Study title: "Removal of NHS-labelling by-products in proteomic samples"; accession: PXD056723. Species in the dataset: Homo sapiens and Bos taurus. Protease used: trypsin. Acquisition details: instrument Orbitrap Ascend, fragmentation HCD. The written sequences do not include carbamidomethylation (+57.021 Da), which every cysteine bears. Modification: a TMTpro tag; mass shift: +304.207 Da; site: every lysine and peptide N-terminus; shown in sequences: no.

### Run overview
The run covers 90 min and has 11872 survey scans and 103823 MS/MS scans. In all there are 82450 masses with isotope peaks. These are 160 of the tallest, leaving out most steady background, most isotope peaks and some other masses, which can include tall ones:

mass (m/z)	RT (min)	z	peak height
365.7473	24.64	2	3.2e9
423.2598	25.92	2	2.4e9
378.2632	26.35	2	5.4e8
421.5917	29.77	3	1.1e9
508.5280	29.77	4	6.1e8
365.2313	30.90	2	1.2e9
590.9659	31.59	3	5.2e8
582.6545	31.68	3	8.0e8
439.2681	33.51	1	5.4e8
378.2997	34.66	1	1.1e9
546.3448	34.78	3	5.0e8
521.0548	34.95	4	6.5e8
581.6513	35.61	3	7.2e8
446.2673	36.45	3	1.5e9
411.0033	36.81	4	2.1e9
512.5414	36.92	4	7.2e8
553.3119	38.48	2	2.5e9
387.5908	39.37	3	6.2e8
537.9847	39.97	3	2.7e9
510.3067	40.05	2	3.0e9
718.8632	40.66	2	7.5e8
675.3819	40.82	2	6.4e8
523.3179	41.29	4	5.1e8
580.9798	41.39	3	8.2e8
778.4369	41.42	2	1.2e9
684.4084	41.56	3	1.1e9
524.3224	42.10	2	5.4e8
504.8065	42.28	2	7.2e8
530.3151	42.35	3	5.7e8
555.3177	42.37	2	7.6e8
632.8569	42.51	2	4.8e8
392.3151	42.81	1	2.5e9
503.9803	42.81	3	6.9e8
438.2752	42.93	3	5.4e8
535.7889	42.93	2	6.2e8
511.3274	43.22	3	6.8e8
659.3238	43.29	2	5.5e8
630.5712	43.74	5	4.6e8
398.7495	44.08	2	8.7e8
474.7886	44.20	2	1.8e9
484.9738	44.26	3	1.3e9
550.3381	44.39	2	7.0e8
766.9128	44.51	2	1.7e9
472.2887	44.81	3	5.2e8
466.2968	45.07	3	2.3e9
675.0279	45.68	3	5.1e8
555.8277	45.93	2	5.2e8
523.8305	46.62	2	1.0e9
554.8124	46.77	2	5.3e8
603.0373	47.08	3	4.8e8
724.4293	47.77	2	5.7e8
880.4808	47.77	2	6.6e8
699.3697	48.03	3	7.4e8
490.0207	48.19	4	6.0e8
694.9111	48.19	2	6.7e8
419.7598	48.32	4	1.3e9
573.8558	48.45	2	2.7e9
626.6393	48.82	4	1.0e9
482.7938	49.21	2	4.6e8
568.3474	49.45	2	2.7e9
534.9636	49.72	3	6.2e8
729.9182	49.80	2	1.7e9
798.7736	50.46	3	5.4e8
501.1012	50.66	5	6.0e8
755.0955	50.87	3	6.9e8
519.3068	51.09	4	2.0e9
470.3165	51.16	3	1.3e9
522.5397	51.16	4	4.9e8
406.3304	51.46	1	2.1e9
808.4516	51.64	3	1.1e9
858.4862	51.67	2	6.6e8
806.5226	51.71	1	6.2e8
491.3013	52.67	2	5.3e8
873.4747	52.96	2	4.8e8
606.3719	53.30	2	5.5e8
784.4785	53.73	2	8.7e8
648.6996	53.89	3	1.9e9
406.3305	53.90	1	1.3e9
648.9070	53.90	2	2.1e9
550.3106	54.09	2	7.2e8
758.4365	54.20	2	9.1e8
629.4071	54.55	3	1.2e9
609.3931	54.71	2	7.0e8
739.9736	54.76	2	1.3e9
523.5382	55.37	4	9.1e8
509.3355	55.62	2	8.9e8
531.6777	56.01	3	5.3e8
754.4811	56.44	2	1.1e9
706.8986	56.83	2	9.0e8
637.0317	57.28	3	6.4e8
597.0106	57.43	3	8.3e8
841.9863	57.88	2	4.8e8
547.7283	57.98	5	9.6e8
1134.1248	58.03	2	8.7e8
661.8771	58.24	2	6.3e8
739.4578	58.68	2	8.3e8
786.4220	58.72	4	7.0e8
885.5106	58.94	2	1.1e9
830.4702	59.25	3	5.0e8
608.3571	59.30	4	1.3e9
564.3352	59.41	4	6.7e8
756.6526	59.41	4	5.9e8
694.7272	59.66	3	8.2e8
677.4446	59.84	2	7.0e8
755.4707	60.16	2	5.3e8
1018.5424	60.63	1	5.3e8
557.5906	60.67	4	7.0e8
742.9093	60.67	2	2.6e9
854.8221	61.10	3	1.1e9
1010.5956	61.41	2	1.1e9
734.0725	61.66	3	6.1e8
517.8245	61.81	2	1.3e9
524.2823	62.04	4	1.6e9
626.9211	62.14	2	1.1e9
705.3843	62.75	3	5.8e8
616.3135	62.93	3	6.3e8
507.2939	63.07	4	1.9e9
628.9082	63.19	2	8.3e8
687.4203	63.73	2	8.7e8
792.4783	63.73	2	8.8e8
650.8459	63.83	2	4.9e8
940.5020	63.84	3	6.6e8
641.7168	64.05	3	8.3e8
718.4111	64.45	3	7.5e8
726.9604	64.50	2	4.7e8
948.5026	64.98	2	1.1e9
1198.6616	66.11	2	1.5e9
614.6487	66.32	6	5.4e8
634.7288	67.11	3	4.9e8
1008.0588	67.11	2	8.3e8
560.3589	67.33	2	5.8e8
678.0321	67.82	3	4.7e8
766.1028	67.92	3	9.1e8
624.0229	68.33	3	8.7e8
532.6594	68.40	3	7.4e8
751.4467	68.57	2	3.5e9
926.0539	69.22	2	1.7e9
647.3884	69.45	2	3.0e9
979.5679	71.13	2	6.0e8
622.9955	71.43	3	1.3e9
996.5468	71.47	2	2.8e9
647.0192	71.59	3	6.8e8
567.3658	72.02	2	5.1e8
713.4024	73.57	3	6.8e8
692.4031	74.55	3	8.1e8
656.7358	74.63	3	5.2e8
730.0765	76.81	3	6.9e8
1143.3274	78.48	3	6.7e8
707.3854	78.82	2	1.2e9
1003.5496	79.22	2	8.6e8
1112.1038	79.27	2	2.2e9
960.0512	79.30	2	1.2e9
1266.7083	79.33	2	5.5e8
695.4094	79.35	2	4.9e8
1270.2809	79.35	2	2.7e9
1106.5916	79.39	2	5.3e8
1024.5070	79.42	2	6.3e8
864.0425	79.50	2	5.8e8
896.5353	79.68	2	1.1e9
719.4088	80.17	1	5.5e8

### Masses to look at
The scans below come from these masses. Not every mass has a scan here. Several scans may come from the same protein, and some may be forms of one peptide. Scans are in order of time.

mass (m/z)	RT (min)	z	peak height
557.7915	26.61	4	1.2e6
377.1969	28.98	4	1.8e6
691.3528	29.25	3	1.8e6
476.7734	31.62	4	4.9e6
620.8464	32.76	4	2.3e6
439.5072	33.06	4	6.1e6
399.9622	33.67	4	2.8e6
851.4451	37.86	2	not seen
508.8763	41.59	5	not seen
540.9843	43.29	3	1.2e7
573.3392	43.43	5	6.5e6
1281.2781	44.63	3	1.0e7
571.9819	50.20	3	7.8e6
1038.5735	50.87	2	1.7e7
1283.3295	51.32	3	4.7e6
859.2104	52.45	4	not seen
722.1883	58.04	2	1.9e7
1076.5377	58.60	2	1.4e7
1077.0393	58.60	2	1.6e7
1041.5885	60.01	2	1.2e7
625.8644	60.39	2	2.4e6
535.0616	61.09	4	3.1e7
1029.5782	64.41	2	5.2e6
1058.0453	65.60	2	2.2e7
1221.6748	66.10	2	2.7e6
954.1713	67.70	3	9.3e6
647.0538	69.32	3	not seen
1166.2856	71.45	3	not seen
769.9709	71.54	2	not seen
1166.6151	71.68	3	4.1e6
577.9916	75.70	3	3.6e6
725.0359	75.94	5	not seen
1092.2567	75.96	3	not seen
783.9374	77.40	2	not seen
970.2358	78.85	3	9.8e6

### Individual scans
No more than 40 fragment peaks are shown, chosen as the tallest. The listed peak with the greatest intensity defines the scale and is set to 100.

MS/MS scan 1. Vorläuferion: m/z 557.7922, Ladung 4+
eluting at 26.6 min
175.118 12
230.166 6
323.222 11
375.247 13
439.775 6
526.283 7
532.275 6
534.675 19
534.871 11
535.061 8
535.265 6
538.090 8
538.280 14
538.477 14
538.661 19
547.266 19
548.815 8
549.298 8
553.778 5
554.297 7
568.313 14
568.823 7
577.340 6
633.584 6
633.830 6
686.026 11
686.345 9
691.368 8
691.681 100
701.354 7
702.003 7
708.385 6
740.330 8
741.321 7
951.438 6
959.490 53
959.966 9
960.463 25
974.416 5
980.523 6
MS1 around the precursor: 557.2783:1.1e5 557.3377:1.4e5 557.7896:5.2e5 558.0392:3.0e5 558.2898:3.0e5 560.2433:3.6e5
Rank 1: QMREEDQEEAAKR - 0.90
Source protein: Ribosome biogenesis regulatory protein homolog (RRS1, Q15050)
Peaks accounted for:
m/z 175.118: y1
m/z 375.247: y4++
m/z 439.775: y5++
m/z 547.266: b6++
m/z 568.313: y7++
m/z 740.330: b9++
m/z 960.463: b5-H2O

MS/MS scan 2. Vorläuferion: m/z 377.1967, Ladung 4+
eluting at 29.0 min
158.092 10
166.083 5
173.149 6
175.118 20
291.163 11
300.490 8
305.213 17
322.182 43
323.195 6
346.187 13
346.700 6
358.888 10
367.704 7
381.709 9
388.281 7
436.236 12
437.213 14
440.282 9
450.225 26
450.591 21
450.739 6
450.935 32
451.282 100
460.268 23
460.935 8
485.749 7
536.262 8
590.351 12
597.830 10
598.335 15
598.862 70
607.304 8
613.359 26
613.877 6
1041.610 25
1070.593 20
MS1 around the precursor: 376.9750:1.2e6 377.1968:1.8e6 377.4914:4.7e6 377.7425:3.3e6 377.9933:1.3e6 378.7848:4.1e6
Rank 1: DRDAHAVDFR - 0.99
Source protein: RNA-binding protein 6 (RBM6, P78332)
Peaks accounted for:
m/z 158.092: y1-NH3
m/z 175.118: y1
m/z 300.490: b5+++
m/z 305.213: cleaved tag
m/z 322.182: y2
m/z 346.187: b3++
m/z 381.709: b4++
m/z 437.213: y3
m/z 485.749: b6++

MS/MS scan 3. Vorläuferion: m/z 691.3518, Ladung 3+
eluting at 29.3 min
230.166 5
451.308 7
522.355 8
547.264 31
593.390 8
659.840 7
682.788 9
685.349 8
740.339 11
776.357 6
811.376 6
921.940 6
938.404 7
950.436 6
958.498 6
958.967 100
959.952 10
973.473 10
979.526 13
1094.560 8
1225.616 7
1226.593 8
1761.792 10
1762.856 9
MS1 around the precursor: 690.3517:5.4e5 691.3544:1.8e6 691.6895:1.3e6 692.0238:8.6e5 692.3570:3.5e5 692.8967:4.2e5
Rank 1: QMREEDQEEAAK - 0.90
Source protein: Ribosome biogenesis regulatory protein homolog (RRS1, Q15050)
Peaks accounted for:
m/z 522.355: y2
m/z 547.264: b6++
m/z 593.390: y3
m/z 685.349: precursor-H2O+++
m/z 740.339: b9++
m/z 811.376: b11++
m/z 979.526: y6
m/z 1094.560: y7

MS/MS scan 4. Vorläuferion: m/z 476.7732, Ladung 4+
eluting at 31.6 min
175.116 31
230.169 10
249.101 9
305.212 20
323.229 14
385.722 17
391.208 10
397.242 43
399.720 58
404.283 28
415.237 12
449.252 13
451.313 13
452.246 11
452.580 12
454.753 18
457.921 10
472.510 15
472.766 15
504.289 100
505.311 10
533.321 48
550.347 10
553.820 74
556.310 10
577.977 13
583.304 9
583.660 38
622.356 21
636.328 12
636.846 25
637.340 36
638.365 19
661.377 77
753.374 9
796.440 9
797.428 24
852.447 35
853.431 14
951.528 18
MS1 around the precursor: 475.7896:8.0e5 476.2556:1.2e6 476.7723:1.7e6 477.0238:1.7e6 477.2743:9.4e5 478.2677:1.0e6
Rank 1: VEQHVVDGKER - 0.99
Source protein: RNA-splicing ligase RtcB homolog (RTCB, Q9Y3I0)
Peaks accounted for:
m/z 175.116: y1
m/z 305.212: cleaved tag
m/z 391.208: b4-NH3++
m/z 397.242: y4++
m/z 399.720: b4++
m/z 404.283: b1
m/z 415.237: y8+++
m/z 449.252: b5++
m/z 454.753: y5++
m/z 457.921: y9+++
m/z 472.510: precursor-NH3++++
m/z 504.289: y6++
m/z 533.321: b2
m/z 553.820: y7++
m/z 556.310: b7++
m/z 622.356: y8++
m/z 661.377: b3

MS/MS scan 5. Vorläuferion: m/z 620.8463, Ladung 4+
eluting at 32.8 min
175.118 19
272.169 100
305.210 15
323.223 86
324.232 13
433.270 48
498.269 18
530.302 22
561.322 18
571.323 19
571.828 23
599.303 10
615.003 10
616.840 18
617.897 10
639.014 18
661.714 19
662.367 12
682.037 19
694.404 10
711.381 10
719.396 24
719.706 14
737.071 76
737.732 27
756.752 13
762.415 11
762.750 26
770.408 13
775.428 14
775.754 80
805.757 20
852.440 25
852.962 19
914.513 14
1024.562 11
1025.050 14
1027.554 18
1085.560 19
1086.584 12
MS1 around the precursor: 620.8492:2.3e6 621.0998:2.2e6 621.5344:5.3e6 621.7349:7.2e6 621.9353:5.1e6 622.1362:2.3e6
Rank 1: QPNQPLRPADKEPEPR - 0.90
Source protein: RNA-binding protein 6 (RBM6, P78332)
Peaks accounted for:
m/z 175.118: y1
m/z 272.169: y2
m/z 305.210: cleaved tag
m/z 433.270: b1
m/z 498.269: y4
m/z 530.302: y6++
m/z 561.322: b7-NH3++
m/z 661.714: b12+++
m/z 711.381: b10++
m/z 737.071: b14+++
m/z 852.440: b5-NH3
m/z 1024.562: y15++

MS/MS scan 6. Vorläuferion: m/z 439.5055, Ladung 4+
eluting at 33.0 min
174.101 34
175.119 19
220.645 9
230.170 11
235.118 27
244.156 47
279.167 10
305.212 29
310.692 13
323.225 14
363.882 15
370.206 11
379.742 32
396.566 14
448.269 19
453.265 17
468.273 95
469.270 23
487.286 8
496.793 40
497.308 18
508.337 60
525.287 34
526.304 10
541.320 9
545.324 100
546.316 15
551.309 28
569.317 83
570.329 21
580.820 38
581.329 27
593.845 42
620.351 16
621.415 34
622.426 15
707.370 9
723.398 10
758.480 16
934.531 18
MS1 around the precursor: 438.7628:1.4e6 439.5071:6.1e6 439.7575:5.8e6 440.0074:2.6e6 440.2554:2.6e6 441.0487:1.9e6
Rank 1: YTPPPHHIGK - 0.99
Source protein: NADH dehydrogenase [ubiquinone] iron-sulfur protein 5 (NDUFS5, O43920)
Peaks accounted for:
m/z 305.212: cleaved tag
m/z 363.882: y7+++
m/z 379.742: y4++
m/z 448.269: y5++
m/z 468.273: b1
m/z 496.793: y6++
m/z 508.337: y2
m/z 541.320: a2
m/z 545.324: y7++
m/z 551.309: b2-H2O
m/z 569.317: b2
m/z 593.845: y8++
m/z 621.415: y3
m/z 758.480: y4

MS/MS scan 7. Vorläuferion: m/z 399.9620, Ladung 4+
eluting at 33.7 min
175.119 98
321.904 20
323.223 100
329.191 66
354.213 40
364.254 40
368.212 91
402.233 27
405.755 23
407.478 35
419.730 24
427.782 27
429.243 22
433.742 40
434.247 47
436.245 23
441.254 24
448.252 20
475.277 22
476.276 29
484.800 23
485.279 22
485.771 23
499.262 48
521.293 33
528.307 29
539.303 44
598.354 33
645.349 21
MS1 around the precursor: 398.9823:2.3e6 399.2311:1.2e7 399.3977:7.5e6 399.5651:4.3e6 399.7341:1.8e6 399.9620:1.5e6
Rank 1: HGVHMMVATPGR - 0.98
Source protein: Probable ATP-dependent RNA helicase DDX41 (DDX41, Q9UJV9)
Peaks accounted for:
m/z 175.119: y1
m/z 329.191: y3
m/z 368.212: b4++
m/z 433.742: b5++
m/z 499.262: b6++
m/z 598.354: b3

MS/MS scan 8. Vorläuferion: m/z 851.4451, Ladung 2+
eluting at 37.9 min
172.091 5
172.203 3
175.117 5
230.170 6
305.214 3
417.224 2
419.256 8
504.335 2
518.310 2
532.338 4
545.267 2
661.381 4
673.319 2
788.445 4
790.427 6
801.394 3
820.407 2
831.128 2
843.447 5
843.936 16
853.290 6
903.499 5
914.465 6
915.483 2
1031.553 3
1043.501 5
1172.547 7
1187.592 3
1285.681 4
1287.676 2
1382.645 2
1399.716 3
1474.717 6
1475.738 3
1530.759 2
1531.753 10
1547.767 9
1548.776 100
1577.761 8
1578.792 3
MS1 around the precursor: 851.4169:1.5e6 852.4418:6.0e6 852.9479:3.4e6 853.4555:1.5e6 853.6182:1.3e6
Rank 1: MEYALNM(ox)LLQR - 0.55; or PRAVFHEEEQR - 0.10; or something unlisted - 0.35
Source protein: Serine/threonine-protein kinase PLK2 (PLK2, Q9NYY3), if the peptide is right
Peaks accounted for (top candidate):
m/z 175.117: y1
m/z 305.214: cleaved tag
m/z 790.427: y6
m/z 903.499: y7
m/z 1399.716: b9

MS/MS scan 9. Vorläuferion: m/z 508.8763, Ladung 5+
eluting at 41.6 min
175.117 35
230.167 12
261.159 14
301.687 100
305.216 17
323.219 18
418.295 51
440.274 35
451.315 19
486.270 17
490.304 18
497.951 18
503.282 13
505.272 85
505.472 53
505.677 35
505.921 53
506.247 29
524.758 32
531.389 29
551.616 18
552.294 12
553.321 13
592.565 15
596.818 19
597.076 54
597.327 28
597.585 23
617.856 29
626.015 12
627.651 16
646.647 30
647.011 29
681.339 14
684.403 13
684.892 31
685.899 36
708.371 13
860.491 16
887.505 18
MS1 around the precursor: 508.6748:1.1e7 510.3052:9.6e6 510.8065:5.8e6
Rank 1: no reliable match

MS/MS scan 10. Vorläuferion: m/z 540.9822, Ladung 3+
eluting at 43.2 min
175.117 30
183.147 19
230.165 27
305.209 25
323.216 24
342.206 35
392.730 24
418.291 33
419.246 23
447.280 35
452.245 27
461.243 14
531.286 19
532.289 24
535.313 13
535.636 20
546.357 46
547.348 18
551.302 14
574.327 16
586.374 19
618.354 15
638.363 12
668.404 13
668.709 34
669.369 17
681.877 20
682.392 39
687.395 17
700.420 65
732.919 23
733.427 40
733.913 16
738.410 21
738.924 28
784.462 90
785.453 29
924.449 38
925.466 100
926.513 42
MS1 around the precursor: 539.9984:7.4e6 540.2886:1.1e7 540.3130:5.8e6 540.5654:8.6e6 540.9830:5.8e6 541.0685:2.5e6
Rank 1: LPANHPLLTGQR - 0.99
Source protein: V-type proton ATPase catalytic subunit A (ATP6V1A, P38606)
Peaks accounted for:
m/z 175.117: y1
m/z 305.209: cleaved tag
m/z 392.730: y7++
m/z 418.291: b1
m/z 419.246: b5++
m/z 461.243: y4
m/z 535.313: precursor-NH3+++
m/z 574.327: y5
m/z 586.374: b3
m/z 687.395: y6
m/z 700.420: b4
m/z 784.462: y7

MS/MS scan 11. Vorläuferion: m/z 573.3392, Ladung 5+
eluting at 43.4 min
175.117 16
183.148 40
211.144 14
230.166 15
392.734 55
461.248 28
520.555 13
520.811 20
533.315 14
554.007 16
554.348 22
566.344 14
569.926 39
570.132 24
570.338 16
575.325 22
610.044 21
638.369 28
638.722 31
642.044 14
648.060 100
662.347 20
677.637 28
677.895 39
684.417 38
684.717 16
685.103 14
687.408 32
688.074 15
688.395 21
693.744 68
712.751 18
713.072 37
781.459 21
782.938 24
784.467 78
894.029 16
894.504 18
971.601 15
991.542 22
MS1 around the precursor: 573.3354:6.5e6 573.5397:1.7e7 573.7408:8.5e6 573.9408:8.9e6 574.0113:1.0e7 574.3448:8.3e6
Against scan 10, this peptide measures about 1241.73 Da heavier. The peaks in common include that scan's y1, y4, y6, y7 and y7++.
Rank 1: QVRPVTEKLPANHPLLTGQR - 0.90
Source protein: V-type proton ATPase catalytic subunit A (ATP6V1A, P38606)
Peaks accounted for:
m/z 175.117: y1
m/z 392.734: y7++
m/z 461.248: y4
m/z 554.007: b9+++
m/z 569.926: precursor-NH3^5
m/z 570.132: precursor-NH3^5 isotope
m/z 610.044: b11+++
m/z 648.060: b12+++
m/z 687.408: y6
m/z 693.744: b13+++
m/z 784.467: y7
m/z 971.601: b12++

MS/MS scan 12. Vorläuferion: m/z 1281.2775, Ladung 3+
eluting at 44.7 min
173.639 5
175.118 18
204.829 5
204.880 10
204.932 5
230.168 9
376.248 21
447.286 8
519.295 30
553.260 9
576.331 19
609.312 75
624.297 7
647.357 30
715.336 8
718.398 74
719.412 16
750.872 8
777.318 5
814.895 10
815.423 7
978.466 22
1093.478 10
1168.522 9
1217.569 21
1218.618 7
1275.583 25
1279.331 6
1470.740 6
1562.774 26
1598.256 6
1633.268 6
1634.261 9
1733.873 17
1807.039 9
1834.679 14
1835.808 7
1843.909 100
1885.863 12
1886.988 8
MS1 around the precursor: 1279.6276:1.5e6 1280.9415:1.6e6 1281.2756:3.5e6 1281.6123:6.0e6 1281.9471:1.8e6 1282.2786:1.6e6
Rank 1: AAEAAPPTQEAQGETEPTEQAPDALEQAADTSRR as its M+1 isotope - 0.85; or something unlisted - 0.15
Source protein: Cell cycle and apoptosis regulator protein 2 (CCAR2, Q8N163)
Peaks accounted for:
m/z 175.118: y1
m/z 376.248: b1
m/z 447.286: b2
m/z 519.295: y4
m/z 553.260: int. PPTQE
m/z 576.331: b3
m/z 609.312: y11++
m/z 624.297: int. PPTQEA
m/z 647.357: b4
m/z 715.336: y13++
m/z 718.398: b5
m/z 750.872: y14++
m/z 814.895: y15++
m/z 978.466: y18++
m/z 1633.268: y31++
m/z 1885.863: b16

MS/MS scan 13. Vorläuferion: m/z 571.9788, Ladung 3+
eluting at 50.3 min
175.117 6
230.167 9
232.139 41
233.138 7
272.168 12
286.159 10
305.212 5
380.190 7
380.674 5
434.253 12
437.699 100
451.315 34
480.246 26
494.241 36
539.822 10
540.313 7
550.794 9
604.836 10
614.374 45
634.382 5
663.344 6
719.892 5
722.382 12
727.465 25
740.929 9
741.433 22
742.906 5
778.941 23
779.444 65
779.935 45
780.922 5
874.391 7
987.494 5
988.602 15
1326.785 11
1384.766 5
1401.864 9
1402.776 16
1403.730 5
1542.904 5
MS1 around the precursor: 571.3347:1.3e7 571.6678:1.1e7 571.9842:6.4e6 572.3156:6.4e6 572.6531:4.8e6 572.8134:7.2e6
Rank 1: EHMGDILYK - 0.99
Source protein: V-type proton ATPase catalytic subunit A (ATP6V1A, P38606)
Peaks accounted for:
m/z 286.159: b2++
m/z 305.212: cleaved tag
m/z 380.190: b4++
m/z 434.253: b1
m/z 437.699: b5++
m/z 451.315: y1
m/z 494.241: b6++
m/z 550.794: b7++
m/z 614.374: y2
m/z 727.465: y3
m/z 874.391: b5
m/z 987.494: b6

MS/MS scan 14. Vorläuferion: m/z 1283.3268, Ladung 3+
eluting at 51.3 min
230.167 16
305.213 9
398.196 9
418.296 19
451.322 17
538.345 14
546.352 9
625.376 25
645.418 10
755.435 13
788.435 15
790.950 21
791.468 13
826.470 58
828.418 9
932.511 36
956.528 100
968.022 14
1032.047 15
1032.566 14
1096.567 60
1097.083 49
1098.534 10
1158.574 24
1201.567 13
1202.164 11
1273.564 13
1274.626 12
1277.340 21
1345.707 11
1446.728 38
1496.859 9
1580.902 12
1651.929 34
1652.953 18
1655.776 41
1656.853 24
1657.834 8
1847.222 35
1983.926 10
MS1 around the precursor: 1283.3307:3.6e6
Rank 1: IQVSSEKEAAPDAGAEPITADSDPAYSSK as its M+1 isotope - 0.99
Source protein: Cell cycle and apoptosis regulator protein 2 (CCAR2, Q8N163)
Peaks accounted for:
m/z 305.213: cleaved tag
m/z 418.296: b1
m/z 451.322: y1
m/z 538.345: y2
m/z 546.352: b2
m/z 625.376: y3
m/z 645.418: b3
m/z 755.435: b8++
m/z 788.435: y4
m/z 790.950: b9++
m/z 826.470: b10++
m/z 828.418: y13++
m/z 932.511: b12++
m/z 956.528: y6
m/z 968.022: b13++
m/z 1032.047: b15++
m/z 1096.567: b16++
m/z 1098.534: y19++
m/z 1158.574: y8
m/z 1580.902: b9
m/z 1651.929: b10

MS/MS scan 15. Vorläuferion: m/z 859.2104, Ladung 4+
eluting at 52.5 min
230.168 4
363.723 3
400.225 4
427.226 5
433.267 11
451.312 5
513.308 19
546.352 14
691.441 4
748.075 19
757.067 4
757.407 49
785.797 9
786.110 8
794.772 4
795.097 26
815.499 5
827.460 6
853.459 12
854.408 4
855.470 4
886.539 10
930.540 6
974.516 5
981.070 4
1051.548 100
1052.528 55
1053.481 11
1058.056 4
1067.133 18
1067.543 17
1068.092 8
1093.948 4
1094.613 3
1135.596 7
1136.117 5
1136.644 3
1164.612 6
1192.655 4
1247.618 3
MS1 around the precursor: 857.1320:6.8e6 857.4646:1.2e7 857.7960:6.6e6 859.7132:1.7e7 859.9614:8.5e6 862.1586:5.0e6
Rank 1: QLPTAAPDKTEVTGDHIPTPQDLPQR - 0.90
Source protein: cAMP-regulated phosphoprotein 19 (ARPP19, P56211)
Peaks accounted for:
m/z 400.225: y3
m/z 427.226: y7++
m/z 433.267: b1
m/z 513.308: y4
m/z 546.352: b2
m/z 757.407: b16+++
m/z 795.097: b17+++
m/z 815.499: b5
m/z 827.460: b18+++
m/z 853.459: y7
m/z 886.539: b6
m/z 930.540: b12++
m/z 974.516: b22+++
m/z 981.070: b13++
m/z 1051.548: y9
m/z 1058.056: b15-H2O++
m/z 1135.596: b16++
m/z 1164.612: y10

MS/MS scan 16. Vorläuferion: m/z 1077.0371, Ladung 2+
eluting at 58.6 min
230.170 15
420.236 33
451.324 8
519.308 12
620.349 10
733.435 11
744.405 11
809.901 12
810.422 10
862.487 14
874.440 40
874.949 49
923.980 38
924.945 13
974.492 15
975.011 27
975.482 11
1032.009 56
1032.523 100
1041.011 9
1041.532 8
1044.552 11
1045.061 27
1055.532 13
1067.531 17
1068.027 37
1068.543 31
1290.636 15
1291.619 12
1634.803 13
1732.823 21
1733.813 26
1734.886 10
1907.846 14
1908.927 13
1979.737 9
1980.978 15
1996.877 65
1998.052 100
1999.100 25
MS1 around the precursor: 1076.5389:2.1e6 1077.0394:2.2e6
Rank 1: DVTLENRLQNMEVTDA as its M+1 isotope - 0.99
Source protein: Serine--tRNA ligase, cytoplasmic (SARS1, P49591)
Peaks accounted for:
m/z 420.236: b1
m/z 519.308: b2
m/z 620.349: b3
m/z 733.435: b4
m/z 744.405: b10++
m/z 862.487: b5
m/z 874.440: b12++
m/z 874.949: b12++ isotope
m/z 923.980: b13++
m/z 974.492: b14++
m/z 1032.009: b15++
m/z 1067.531: precursor-H2O++
m/z 1068.027: precursor-NH3++
m/z 1732.823: y15
m/z 1733.813: y15 isotope

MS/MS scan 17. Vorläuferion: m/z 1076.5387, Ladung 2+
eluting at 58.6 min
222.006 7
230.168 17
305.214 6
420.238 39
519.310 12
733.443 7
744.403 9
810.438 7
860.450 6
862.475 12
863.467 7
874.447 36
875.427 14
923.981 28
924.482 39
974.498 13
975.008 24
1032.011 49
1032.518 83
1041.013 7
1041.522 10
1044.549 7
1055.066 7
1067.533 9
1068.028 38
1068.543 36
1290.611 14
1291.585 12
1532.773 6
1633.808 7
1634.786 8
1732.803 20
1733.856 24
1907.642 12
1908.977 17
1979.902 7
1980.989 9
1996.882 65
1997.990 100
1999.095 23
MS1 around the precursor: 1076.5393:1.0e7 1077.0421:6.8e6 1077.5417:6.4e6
Rank 1: DVTLENRLQNMEVTDA - 0.99
Source protein: Serine--tRNA ligase, cytoplasmic (SARS1, P49591)
Peaks accounted for:
m/z 305.214: cleaved tag
m/z 420.238: b1
m/z 519.310: b2
m/z 733.443: b4
m/z 744.403: b10++
m/z 862.475: b5
m/z 874.447: b12++
m/z 923.981: b13++
m/z 924.482: b13++ isotope
m/z 974.498: b14++
m/z 975.008: b14++ isotope
m/z 1032.011: b15++
m/z 1032.518: b15++ isotope
m/z 1067.533: precursor-H2O++
m/z 1068.028: precursor-NH3++
m/z 1290.611: y11
m/z 1633.808: y14

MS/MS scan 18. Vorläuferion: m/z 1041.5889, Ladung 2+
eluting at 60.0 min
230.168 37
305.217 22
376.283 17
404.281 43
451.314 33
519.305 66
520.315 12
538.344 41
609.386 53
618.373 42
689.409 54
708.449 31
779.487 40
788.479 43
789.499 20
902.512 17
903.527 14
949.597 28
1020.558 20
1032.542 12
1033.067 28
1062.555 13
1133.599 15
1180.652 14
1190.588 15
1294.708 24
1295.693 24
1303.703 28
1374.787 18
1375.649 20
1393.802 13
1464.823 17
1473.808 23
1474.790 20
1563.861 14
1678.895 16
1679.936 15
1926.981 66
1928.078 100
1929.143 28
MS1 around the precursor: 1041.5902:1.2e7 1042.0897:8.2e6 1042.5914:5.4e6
Rank 1: VDVAVNCAGIAVASK - 0.99
Source protein: 3-hydroxyacyl-CoA dehydrogenase type-2 (HSD17B10, Q99714)
Peaks accounted for:
m/z 376.283: a1
m/z 404.281: b1
m/z 451.314: y1
m/z 519.305: b2
m/z 538.344: y2
m/z 609.386: y3
m/z 618.373: b3
m/z 689.409: b4
m/z 708.449: y4
m/z 779.487: y5
m/z 788.479: b5
m/z 902.512: b6
m/z 949.597: y7
m/z 1033.067: precursor-NH3++
m/z 1062.555: b7
m/z 1133.599: b8
m/z 1180.652: y9
m/z 1190.588: b9
m/z 1294.708: y10
m/z 1303.703: b10
m/z 1393.802: y11
m/z 1464.823: y12
m/z 1473.808: b12
m/z 1563.861: y13
m/z 1678.895: y14

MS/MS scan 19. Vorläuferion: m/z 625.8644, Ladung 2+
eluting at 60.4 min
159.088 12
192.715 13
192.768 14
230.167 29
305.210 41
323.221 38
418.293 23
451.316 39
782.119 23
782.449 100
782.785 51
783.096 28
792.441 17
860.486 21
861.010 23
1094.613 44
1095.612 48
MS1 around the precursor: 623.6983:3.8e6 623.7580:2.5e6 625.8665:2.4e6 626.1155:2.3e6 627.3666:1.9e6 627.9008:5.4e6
Rank 1: not identified

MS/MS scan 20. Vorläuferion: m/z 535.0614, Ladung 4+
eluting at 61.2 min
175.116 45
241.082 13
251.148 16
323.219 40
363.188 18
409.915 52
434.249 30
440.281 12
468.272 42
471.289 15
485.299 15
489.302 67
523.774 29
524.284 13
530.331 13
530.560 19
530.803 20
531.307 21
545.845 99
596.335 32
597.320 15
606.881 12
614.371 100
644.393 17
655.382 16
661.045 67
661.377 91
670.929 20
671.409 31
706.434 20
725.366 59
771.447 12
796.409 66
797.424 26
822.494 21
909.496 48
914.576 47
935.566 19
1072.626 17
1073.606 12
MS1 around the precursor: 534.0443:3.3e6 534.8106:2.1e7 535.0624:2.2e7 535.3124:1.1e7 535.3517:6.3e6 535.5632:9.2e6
Rank 1: YQEALESEKK - 0.95
Source protein: Bromodomain adjacent to zinc finger domain protein 1A (BAZ1A, Q9NRL2)
Peaks accounted for:
m/z 440.281: a1
m/z 468.272: b1
m/z 530.560: precursor-H2O++++
m/z 530.803: precursor-NH3++++
m/z 596.335: b2
m/z 671.409: y6++
m/z 725.366: b3
m/z 771.447: y8++
m/z 796.409: b4
m/z 909.496: b5

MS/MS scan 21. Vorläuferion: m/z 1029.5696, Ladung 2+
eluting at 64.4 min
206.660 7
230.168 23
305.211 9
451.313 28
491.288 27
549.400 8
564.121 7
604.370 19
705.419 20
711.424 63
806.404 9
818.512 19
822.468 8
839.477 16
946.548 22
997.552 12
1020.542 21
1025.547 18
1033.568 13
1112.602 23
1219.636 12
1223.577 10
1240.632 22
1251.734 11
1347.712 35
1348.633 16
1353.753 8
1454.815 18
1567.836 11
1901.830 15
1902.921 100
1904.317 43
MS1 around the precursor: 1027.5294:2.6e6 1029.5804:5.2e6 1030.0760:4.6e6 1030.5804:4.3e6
Rank 1: WLTIQSGEQPYK - 0.99
Source protein: NADH dehydrogenase [ubiquinone] iron-sulfur protein 5 (NDUFS5, O43920)
Peaks accounted for:
m/z 305.211: cleaved tag
m/z 451.313: y1
m/z 491.288: b1
m/z 604.370: b2
m/z 705.419: b3
m/z 711.424: y3
m/z 818.512: b4
m/z 822.468: y4-NH3
m/z 839.477: y4
m/z 946.548: b5
m/z 1025.547: y6
m/z 1219.636: b8
m/z 1240.632: y8
m/z 1347.712: b9
m/z 1567.836: y11

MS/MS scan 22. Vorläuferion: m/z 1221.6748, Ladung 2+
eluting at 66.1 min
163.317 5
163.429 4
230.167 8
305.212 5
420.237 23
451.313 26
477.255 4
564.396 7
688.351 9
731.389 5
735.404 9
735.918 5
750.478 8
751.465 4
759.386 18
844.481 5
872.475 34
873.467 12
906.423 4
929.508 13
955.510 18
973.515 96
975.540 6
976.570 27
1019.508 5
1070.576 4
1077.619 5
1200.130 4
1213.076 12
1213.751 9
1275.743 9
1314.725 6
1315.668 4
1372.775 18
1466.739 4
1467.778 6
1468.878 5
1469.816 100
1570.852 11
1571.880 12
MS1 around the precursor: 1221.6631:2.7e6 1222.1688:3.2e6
Rank 1: DGPNALTPPPTTPEWIK - 0.99
Source protein: Sodium/potassium-transporting ATPase subunit alpha-1 (ATP1A1, P05023)
Peaks accounted for:
m/z 305.212: cleaved tag
m/z 420.237: b1
m/z 451.313: y1
m/z 477.255: b2
m/z 564.396: y2
m/z 688.351: b4
m/z 731.389: a5
m/z 735.404: y10++
m/z 750.478: y3
m/z 759.386: b5
m/z 844.481: a6
m/z 872.475: b6
m/z 955.510: b7-H2O
m/z 973.515: b7
m/z 976.570: y5
m/z 1070.576: b8
m/z 1077.619: y6
m/z 1372.775: y9
m/z 1466.739: b12
m/z 1469.816: y10
m/z 1570.852: y11

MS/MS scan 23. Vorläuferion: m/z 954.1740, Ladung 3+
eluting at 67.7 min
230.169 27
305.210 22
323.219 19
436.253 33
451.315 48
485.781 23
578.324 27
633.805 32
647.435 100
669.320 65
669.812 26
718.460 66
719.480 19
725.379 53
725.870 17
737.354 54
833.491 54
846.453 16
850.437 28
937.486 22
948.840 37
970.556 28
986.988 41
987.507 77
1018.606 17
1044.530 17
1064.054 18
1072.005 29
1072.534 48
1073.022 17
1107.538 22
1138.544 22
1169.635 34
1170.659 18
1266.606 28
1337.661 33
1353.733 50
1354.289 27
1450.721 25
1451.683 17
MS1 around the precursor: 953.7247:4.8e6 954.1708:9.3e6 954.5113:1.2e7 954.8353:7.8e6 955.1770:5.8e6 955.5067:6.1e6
Rank 1: MWDLSSNQAIQIAQHDAPVK - 0.99
Source protein: mRNA export factor RAE1 (RAE1, P78406)
Peaks accounted for:
m/z 305.210: cleaved tag
m/z 436.253: b1
m/z 451.315: y1
m/z 485.781: y6++
m/z 647.435: y3
m/z 737.354: b3
m/z 833.491: y5
m/z 850.437: b4
m/z 970.556: y6
m/z 1107.538: b17++
m/z 1138.544: b7
m/z 1266.606: b8
m/z 1450.721: b10

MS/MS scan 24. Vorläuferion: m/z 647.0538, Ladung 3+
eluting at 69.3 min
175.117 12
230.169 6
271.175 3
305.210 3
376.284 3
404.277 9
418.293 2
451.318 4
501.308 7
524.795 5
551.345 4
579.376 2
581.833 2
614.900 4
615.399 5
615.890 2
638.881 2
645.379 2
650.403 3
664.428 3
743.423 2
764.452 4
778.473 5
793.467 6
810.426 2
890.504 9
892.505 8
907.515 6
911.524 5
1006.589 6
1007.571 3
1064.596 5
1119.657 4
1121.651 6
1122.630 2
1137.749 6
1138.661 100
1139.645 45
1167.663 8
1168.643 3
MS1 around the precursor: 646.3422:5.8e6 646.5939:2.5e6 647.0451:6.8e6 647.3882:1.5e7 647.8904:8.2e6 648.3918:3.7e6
Rank 1: LQAFFHIQAQK - 0.90
Source protein: Bromodomain adjacent to zinc finger domain protein 1A (BAZ1A, Q9NRL2)
Peaks accounted for:
m/z 305.210: cleaved tag
m/z 418.293: b1
m/z 451.318: y1
m/z 524.795: b6++
m/z 579.376: y2
m/z 645.379: b8++
m/z 650.403: y3
m/z 764.452: b4
m/z 778.473: y4
m/z 911.524: b5
Another precursor seems to contribute: VFLENVIR [z=2] - y1 175.117, y4 501.308, b2 551.345, b3 664.428, b4 793.467, y7 890.504, b5 907.515, b6 1006.589

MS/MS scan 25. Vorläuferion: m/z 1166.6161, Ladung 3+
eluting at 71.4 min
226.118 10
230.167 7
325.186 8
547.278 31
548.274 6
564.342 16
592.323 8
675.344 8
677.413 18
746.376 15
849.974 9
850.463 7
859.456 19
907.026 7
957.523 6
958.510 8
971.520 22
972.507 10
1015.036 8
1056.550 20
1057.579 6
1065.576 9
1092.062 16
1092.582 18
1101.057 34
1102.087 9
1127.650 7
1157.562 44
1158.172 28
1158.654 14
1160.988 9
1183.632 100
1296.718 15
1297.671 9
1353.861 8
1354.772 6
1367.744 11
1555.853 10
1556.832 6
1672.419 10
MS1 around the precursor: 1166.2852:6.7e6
Rank 1: KFQDLLSEENESTALPQVLAQPSTSR as its M+1 isotope - 0.90
Source protein: Serine/threonine-protein kinase Chk2 (CHEK2, O96017)
Peaks accounted for:
m/z 226.118: int. PQ
m/z 325.186: int. PQV
m/z 547.278: y5
m/z 564.342: b4++
m/z 592.323: y11++
m/z 675.344: y6
m/z 677.413: b6++
m/z 746.376: y7
m/z 849.974: b9++
m/z 859.456: y8
m/z 971.520: b11++
m/z 1015.036: b12++
m/z 1056.550: b13-H2O++
m/z 1065.576: b13++
m/z 1092.062: b14-H2O++
m/z 1092.582: b14-NH3++
m/z 1127.650: b4
m/z 1183.632: y11
m/z 1296.718: y12
m/z 1353.861: b6
m/z 1367.744: y13
m/z 1555.853: y15

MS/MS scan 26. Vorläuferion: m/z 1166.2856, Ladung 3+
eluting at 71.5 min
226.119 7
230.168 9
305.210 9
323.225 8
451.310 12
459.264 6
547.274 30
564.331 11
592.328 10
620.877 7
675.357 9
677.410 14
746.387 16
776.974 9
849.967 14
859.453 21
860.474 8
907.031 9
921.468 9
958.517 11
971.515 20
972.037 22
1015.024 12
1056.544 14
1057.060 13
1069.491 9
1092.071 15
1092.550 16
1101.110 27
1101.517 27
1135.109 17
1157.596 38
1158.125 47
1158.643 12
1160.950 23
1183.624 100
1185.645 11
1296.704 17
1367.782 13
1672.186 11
Rank 1: KFQDLLSEENESTALPQVLAQPSTSR - 0.99
Source protein: Serine/threonine-protein kinase Chk2 (CHEK2, O96017)
Peaks accounted for:
m/z 305.210: cleaved tag
m/z 547.274: y5
m/z 564.331: b4++
m/z 620.877: b5++
m/z 677.410: b6++
m/z 849.967: b9++
m/z 859.453: y8
m/z 958.517: y9
m/z 971.515: b11++
m/z 1015.024: b12++
m/z 1056.544: b13-H2O++
m/z 1092.071: b14-H2O++
m/z 1092.550: b14-NH3++
m/z 1157.596: b15++
m/z 1183.624: y11
m/z 1296.704: y12

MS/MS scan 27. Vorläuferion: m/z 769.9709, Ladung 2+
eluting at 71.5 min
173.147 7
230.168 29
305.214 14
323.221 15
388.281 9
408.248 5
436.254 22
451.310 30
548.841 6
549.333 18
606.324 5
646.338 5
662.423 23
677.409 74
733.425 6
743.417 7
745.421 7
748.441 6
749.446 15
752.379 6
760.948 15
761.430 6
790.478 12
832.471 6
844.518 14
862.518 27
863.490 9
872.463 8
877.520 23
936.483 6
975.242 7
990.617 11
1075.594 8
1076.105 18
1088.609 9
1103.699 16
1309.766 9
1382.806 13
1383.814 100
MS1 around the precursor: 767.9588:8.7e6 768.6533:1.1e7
Rank 1: MLLSLPEK - 0.99
Source protein: Cell cycle and apoptosis regulator protein 2 (CCAR2, Q8N163)
Peaks accounted for:
m/z 305.214: cleaved tag
m/z 436.254: b1
m/z 451.310: y1
m/z 549.333: b2
m/z 662.423: b3
m/z 677.409: y3
m/z 749.446: b4
m/z 844.518: b5-H2O
m/z 862.518: b5
m/z 877.520: y5
m/z 990.617: y6
m/z 1088.609: b7
m/z 1103.699: y7

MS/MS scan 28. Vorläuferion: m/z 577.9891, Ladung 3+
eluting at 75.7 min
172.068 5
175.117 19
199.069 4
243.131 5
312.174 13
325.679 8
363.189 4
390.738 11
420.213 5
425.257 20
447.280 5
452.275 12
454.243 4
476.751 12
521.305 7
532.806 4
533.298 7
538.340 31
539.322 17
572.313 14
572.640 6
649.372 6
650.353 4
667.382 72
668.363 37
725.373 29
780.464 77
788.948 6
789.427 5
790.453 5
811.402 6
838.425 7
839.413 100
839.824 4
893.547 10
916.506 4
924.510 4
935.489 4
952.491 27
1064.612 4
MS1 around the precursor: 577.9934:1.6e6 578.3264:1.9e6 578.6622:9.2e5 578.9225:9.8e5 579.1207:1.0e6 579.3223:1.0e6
Rank 1: FSEGNILELLHR - 0.99
Source protein: Condensin complex subunit 3 (NCAPG, Q9BPX3)
Peaks accounted for:
m/z 175.117: y1
m/z 243.131: int. LE
m/z 312.174: y2
m/z 325.679: y5-NH3++
m/z 390.738: y6++
m/z 425.257: y3
m/z 447.280: y7++
m/z 452.275: b1
m/z 521.305: b2-H2O
m/z 532.806: y9++
m/z 538.340: y4
m/z 572.313: precursor-NH3+++
m/z 649.372: y5-H2O
m/z 667.382: y5
m/z 725.373: b4
m/z 780.464: y6
m/z 839.413: b5
m/z 893.547: y7
m/z 952.491: b6
m/z 1064.612: y9

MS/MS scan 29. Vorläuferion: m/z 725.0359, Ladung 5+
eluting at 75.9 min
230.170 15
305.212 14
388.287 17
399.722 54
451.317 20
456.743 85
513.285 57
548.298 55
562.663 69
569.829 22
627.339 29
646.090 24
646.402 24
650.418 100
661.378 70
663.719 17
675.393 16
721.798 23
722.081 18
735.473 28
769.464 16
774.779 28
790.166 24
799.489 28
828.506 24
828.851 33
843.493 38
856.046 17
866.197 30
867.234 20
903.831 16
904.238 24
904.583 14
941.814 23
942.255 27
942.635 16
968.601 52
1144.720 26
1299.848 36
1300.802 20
Rank 1: NELHNLLDKPQLQGIPVLVLGNKR - 0.99
Source protein: ADP-ribosylation factor-like protein 8B (ARL8B, Q9NVJ2) (or a close relative)
Peaks accounted for:
m/z 305.212: cleaved tag
m/z 399.722: b4++
m/z 456.743: b5++
m/z 513.285: b6++
m/z 548.298: b2
m/z 562.663: b9+++
m/z 569.829: b7++
m/z 627.339: b8++
m/z 650.418: y9++
m/z 661.378: b3
m/z 675.393: b12+++
m/z 735.473: y11++
m/z 774.779: b15+++
m/z 790.166: y16+++
m/z 828.506: y17+++
m/z 843.493: b9++
m/z 856.046: y13++
m/z 866.197: y18+++
m/z 968.601: y15++
m/z 1299.848: y9

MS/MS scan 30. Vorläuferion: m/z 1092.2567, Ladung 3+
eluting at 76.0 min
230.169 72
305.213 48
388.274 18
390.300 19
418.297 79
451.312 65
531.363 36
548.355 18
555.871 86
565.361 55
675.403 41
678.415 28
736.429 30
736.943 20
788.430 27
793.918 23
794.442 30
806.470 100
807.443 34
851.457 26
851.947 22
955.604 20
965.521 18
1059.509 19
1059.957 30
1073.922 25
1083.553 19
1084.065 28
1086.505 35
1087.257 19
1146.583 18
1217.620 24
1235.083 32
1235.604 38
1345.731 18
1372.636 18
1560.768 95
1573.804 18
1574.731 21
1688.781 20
Rank 1: LLGSMPENAQIDDDVFDKINK - 0.90
Source protein: Condensin complex subunit 3 (NCAPG, Q9BPX3)
Peaks accounted for:
m/z 305.213: cleaved tag
m/z 390.300: a1
m/z 418.297: b1
m/z 451.312: y1
m/z 555.871: y4++
m/z 565.361: y2
m/z 678.415: y6-NH3++
m/z 806.470: b5
m/z 965.521: y11++
m/z 1146.583: b8
m/z 1217.620: b9
m/z 1345.731: b10
m/z 1573.804: b12

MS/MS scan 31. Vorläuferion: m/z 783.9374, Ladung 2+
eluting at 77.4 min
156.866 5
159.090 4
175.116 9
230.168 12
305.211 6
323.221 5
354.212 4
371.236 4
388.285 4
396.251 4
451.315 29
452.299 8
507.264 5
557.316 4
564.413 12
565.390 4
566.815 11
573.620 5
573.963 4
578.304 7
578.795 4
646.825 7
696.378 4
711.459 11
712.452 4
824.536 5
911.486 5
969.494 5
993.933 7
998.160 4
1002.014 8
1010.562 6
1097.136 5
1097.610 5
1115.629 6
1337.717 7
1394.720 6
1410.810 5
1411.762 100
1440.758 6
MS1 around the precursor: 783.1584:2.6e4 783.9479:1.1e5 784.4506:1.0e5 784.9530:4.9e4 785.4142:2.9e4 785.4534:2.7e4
Rank 1: FTMVQVWPVR - 0.90
Source protein: V-type proton ATPase catalytic subunit A (ATP6V1A, P38606)
Peaks accounted for:
m/z 159.090: immonium W
m/z 175.116: y1
m/z 305.211: cleaved tag
m/z 354.212: y3-NH3
m/z 371.236: y3
m/z 557.316: y4
m/z 911.486: b5
m/z 1010.562: b6

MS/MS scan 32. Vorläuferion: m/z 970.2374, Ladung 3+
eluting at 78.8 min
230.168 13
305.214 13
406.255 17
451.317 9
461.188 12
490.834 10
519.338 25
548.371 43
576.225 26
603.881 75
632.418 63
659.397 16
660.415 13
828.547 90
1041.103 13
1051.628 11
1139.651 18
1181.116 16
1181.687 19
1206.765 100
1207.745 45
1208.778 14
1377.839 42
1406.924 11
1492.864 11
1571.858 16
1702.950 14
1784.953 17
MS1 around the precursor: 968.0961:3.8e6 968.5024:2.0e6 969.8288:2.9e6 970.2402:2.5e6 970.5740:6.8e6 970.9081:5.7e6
Rank 1: TLLPVPSFEDVSIPEKPK - 0.90
Source protein: Large ribosomal subunit protein uL16m (MRPL16, Q9NX20)
Peaks accounted for:
m/z 305.214: cleaved tag
m/z 406.255: b1
m/z 451.317: y1
m/z 490.834: y3++
m/z 519.338: b2
m/z 548.371: y2
m/z 576.225: int. PSFED
m/z 603.881: y5++
m/z 632.418: b3
m/z 659.397: int. PEK
m/z 660.415: y6++
m/z 828.547: b5
m/z 1041.103: y13++
m/z 1206.765: y5
m/z 1571.858: b12-H2O
m/z 1702.950: b13

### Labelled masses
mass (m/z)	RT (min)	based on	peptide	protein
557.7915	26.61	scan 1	QMREEDQEEAAKR	RRS1
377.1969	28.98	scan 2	DRDAHAVDFR	RBM6
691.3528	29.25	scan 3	QMREEDQEEAAK	RRS1
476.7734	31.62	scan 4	VEQHVVDGKER	RTCB
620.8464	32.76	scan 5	QPNQPLRPADKEPEPR	RBM6
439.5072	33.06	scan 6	YTPPPHHIGK	NDUFS5
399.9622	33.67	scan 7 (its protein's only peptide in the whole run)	HGVHMMVATPGR	DDX41 (rests on one peptide)
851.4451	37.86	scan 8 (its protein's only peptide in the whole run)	MEYALNM(ox)LLQR (uncertain)	PLK2, if the peptide is right (rests on one peptide)
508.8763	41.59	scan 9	unassigned	-
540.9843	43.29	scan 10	LPANHPLLTGQR	ATP6V1A
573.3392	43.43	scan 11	QVRPVTEKLPANHPLLTGQR	ATP6V1A
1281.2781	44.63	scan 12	AAEAAPPTQEAQGETEPTEQAPDALEQAADTSRR as its M+1 isotope	CCAR2
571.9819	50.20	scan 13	EHMGDILYK	ATP6V1A
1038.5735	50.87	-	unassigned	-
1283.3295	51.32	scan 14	IQVSSEKEAAPDAGAEPITADSDPAYSSK as its M+1 isotope	CCAR2
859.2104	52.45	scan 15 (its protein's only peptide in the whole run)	QLPTAAPDKTEVTGDHIPTPQDLPQR	ARPP19 (rests on one peptide)
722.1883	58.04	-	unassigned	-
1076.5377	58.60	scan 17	DVTLENRLQNMEVTDA	SARS1
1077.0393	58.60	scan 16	DVTLENRLQNMEVTDA as its M+1 isotope	SARS1
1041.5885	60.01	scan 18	VDVAVNCAGIAVASK	HSD17B10
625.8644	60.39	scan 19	unassigned	-
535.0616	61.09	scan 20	YQEALESEKK	BAZ1A
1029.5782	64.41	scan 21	WLTIQSGEQPYK	NDUFS5
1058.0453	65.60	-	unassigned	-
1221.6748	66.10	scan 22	DGPNALTPPPTTPEWIK	ATP1A1
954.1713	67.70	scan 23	MWDLSSNQAIQIAQHDAPVK	RAE1
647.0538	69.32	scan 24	LQAFFHIQAQK	BAZ1A
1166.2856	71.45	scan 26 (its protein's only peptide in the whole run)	KFQDLLSEENESTALPQVLAQPSTSR	CHEK2 (rests on one peptide)
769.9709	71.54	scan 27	MLLSLPEK	CCAR2
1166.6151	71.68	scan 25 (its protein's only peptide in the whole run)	KFQDLLSEENESTALPQVLAQPSTSR as its M+1 isotope	CHEK2 (rests on one peptide)
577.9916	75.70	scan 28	FSEGNILELLHR	NCAPG
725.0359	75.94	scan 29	NELHNLLDKPQLQGIPVLVLGNKR	ARL8B (or a close relative)
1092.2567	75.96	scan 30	LLGSMPENAQIDDDVFDKINK	NCAPG
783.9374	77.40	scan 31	FTMVQVWPVR	ATP6V1A
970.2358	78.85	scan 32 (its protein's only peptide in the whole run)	TLLPVPSFEDVSIPEKPK	MRPL16 (rests on one peptide)

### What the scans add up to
- Scans 1 and 3: 2 peptides of Ribosome biogenesis regulatory protein homolog (RRS1, Q15050). These scans cover residues 291-303 of its 365 residues.
- Scans 2 and 5: 2 peptides of RNA-binding protein 6 (RBM6, P78332). These scans cover residues 157-166 and 590-605 of its 1123 residues.
- Scans 6 and 21: 2 peptides of NADH dehydrogenase [ubiquinone] iron-sulfur protein 5 (NDUFS5, O43920). These scans cover residues 17-28 and 92-101 of its 106 residues.
- Scans 10, 11, 13 and 31: 4 peptides of V-type proton ATPase catalytic subunit A (ATP6V1A, P38606). These scans cover residues 203-232 and 572-580 of its 617 residues.
- Scans 12, 14 and 27: 3 peptides of Cell cycle and apoptosis regulator protein 2 (CCAR2, Q8N163). These scans cover residues 281-309, 447-480 and 559-566 of its 923 residues.
- Scans 20 and 24: 2 peptides of Bromodomain adjacent to zinc finger domain protein 1A (BAZ1A, Q9NRL2). These scans cover residues 64-73 and 1522-1532 of its 1556 residues.
- Scans 28 and 30: 2 peptides of Condensin complex subunit 3 (NCAPG, Q9BPX3). These scans cover residues 125-145 and 276-287 of its 1015 residues.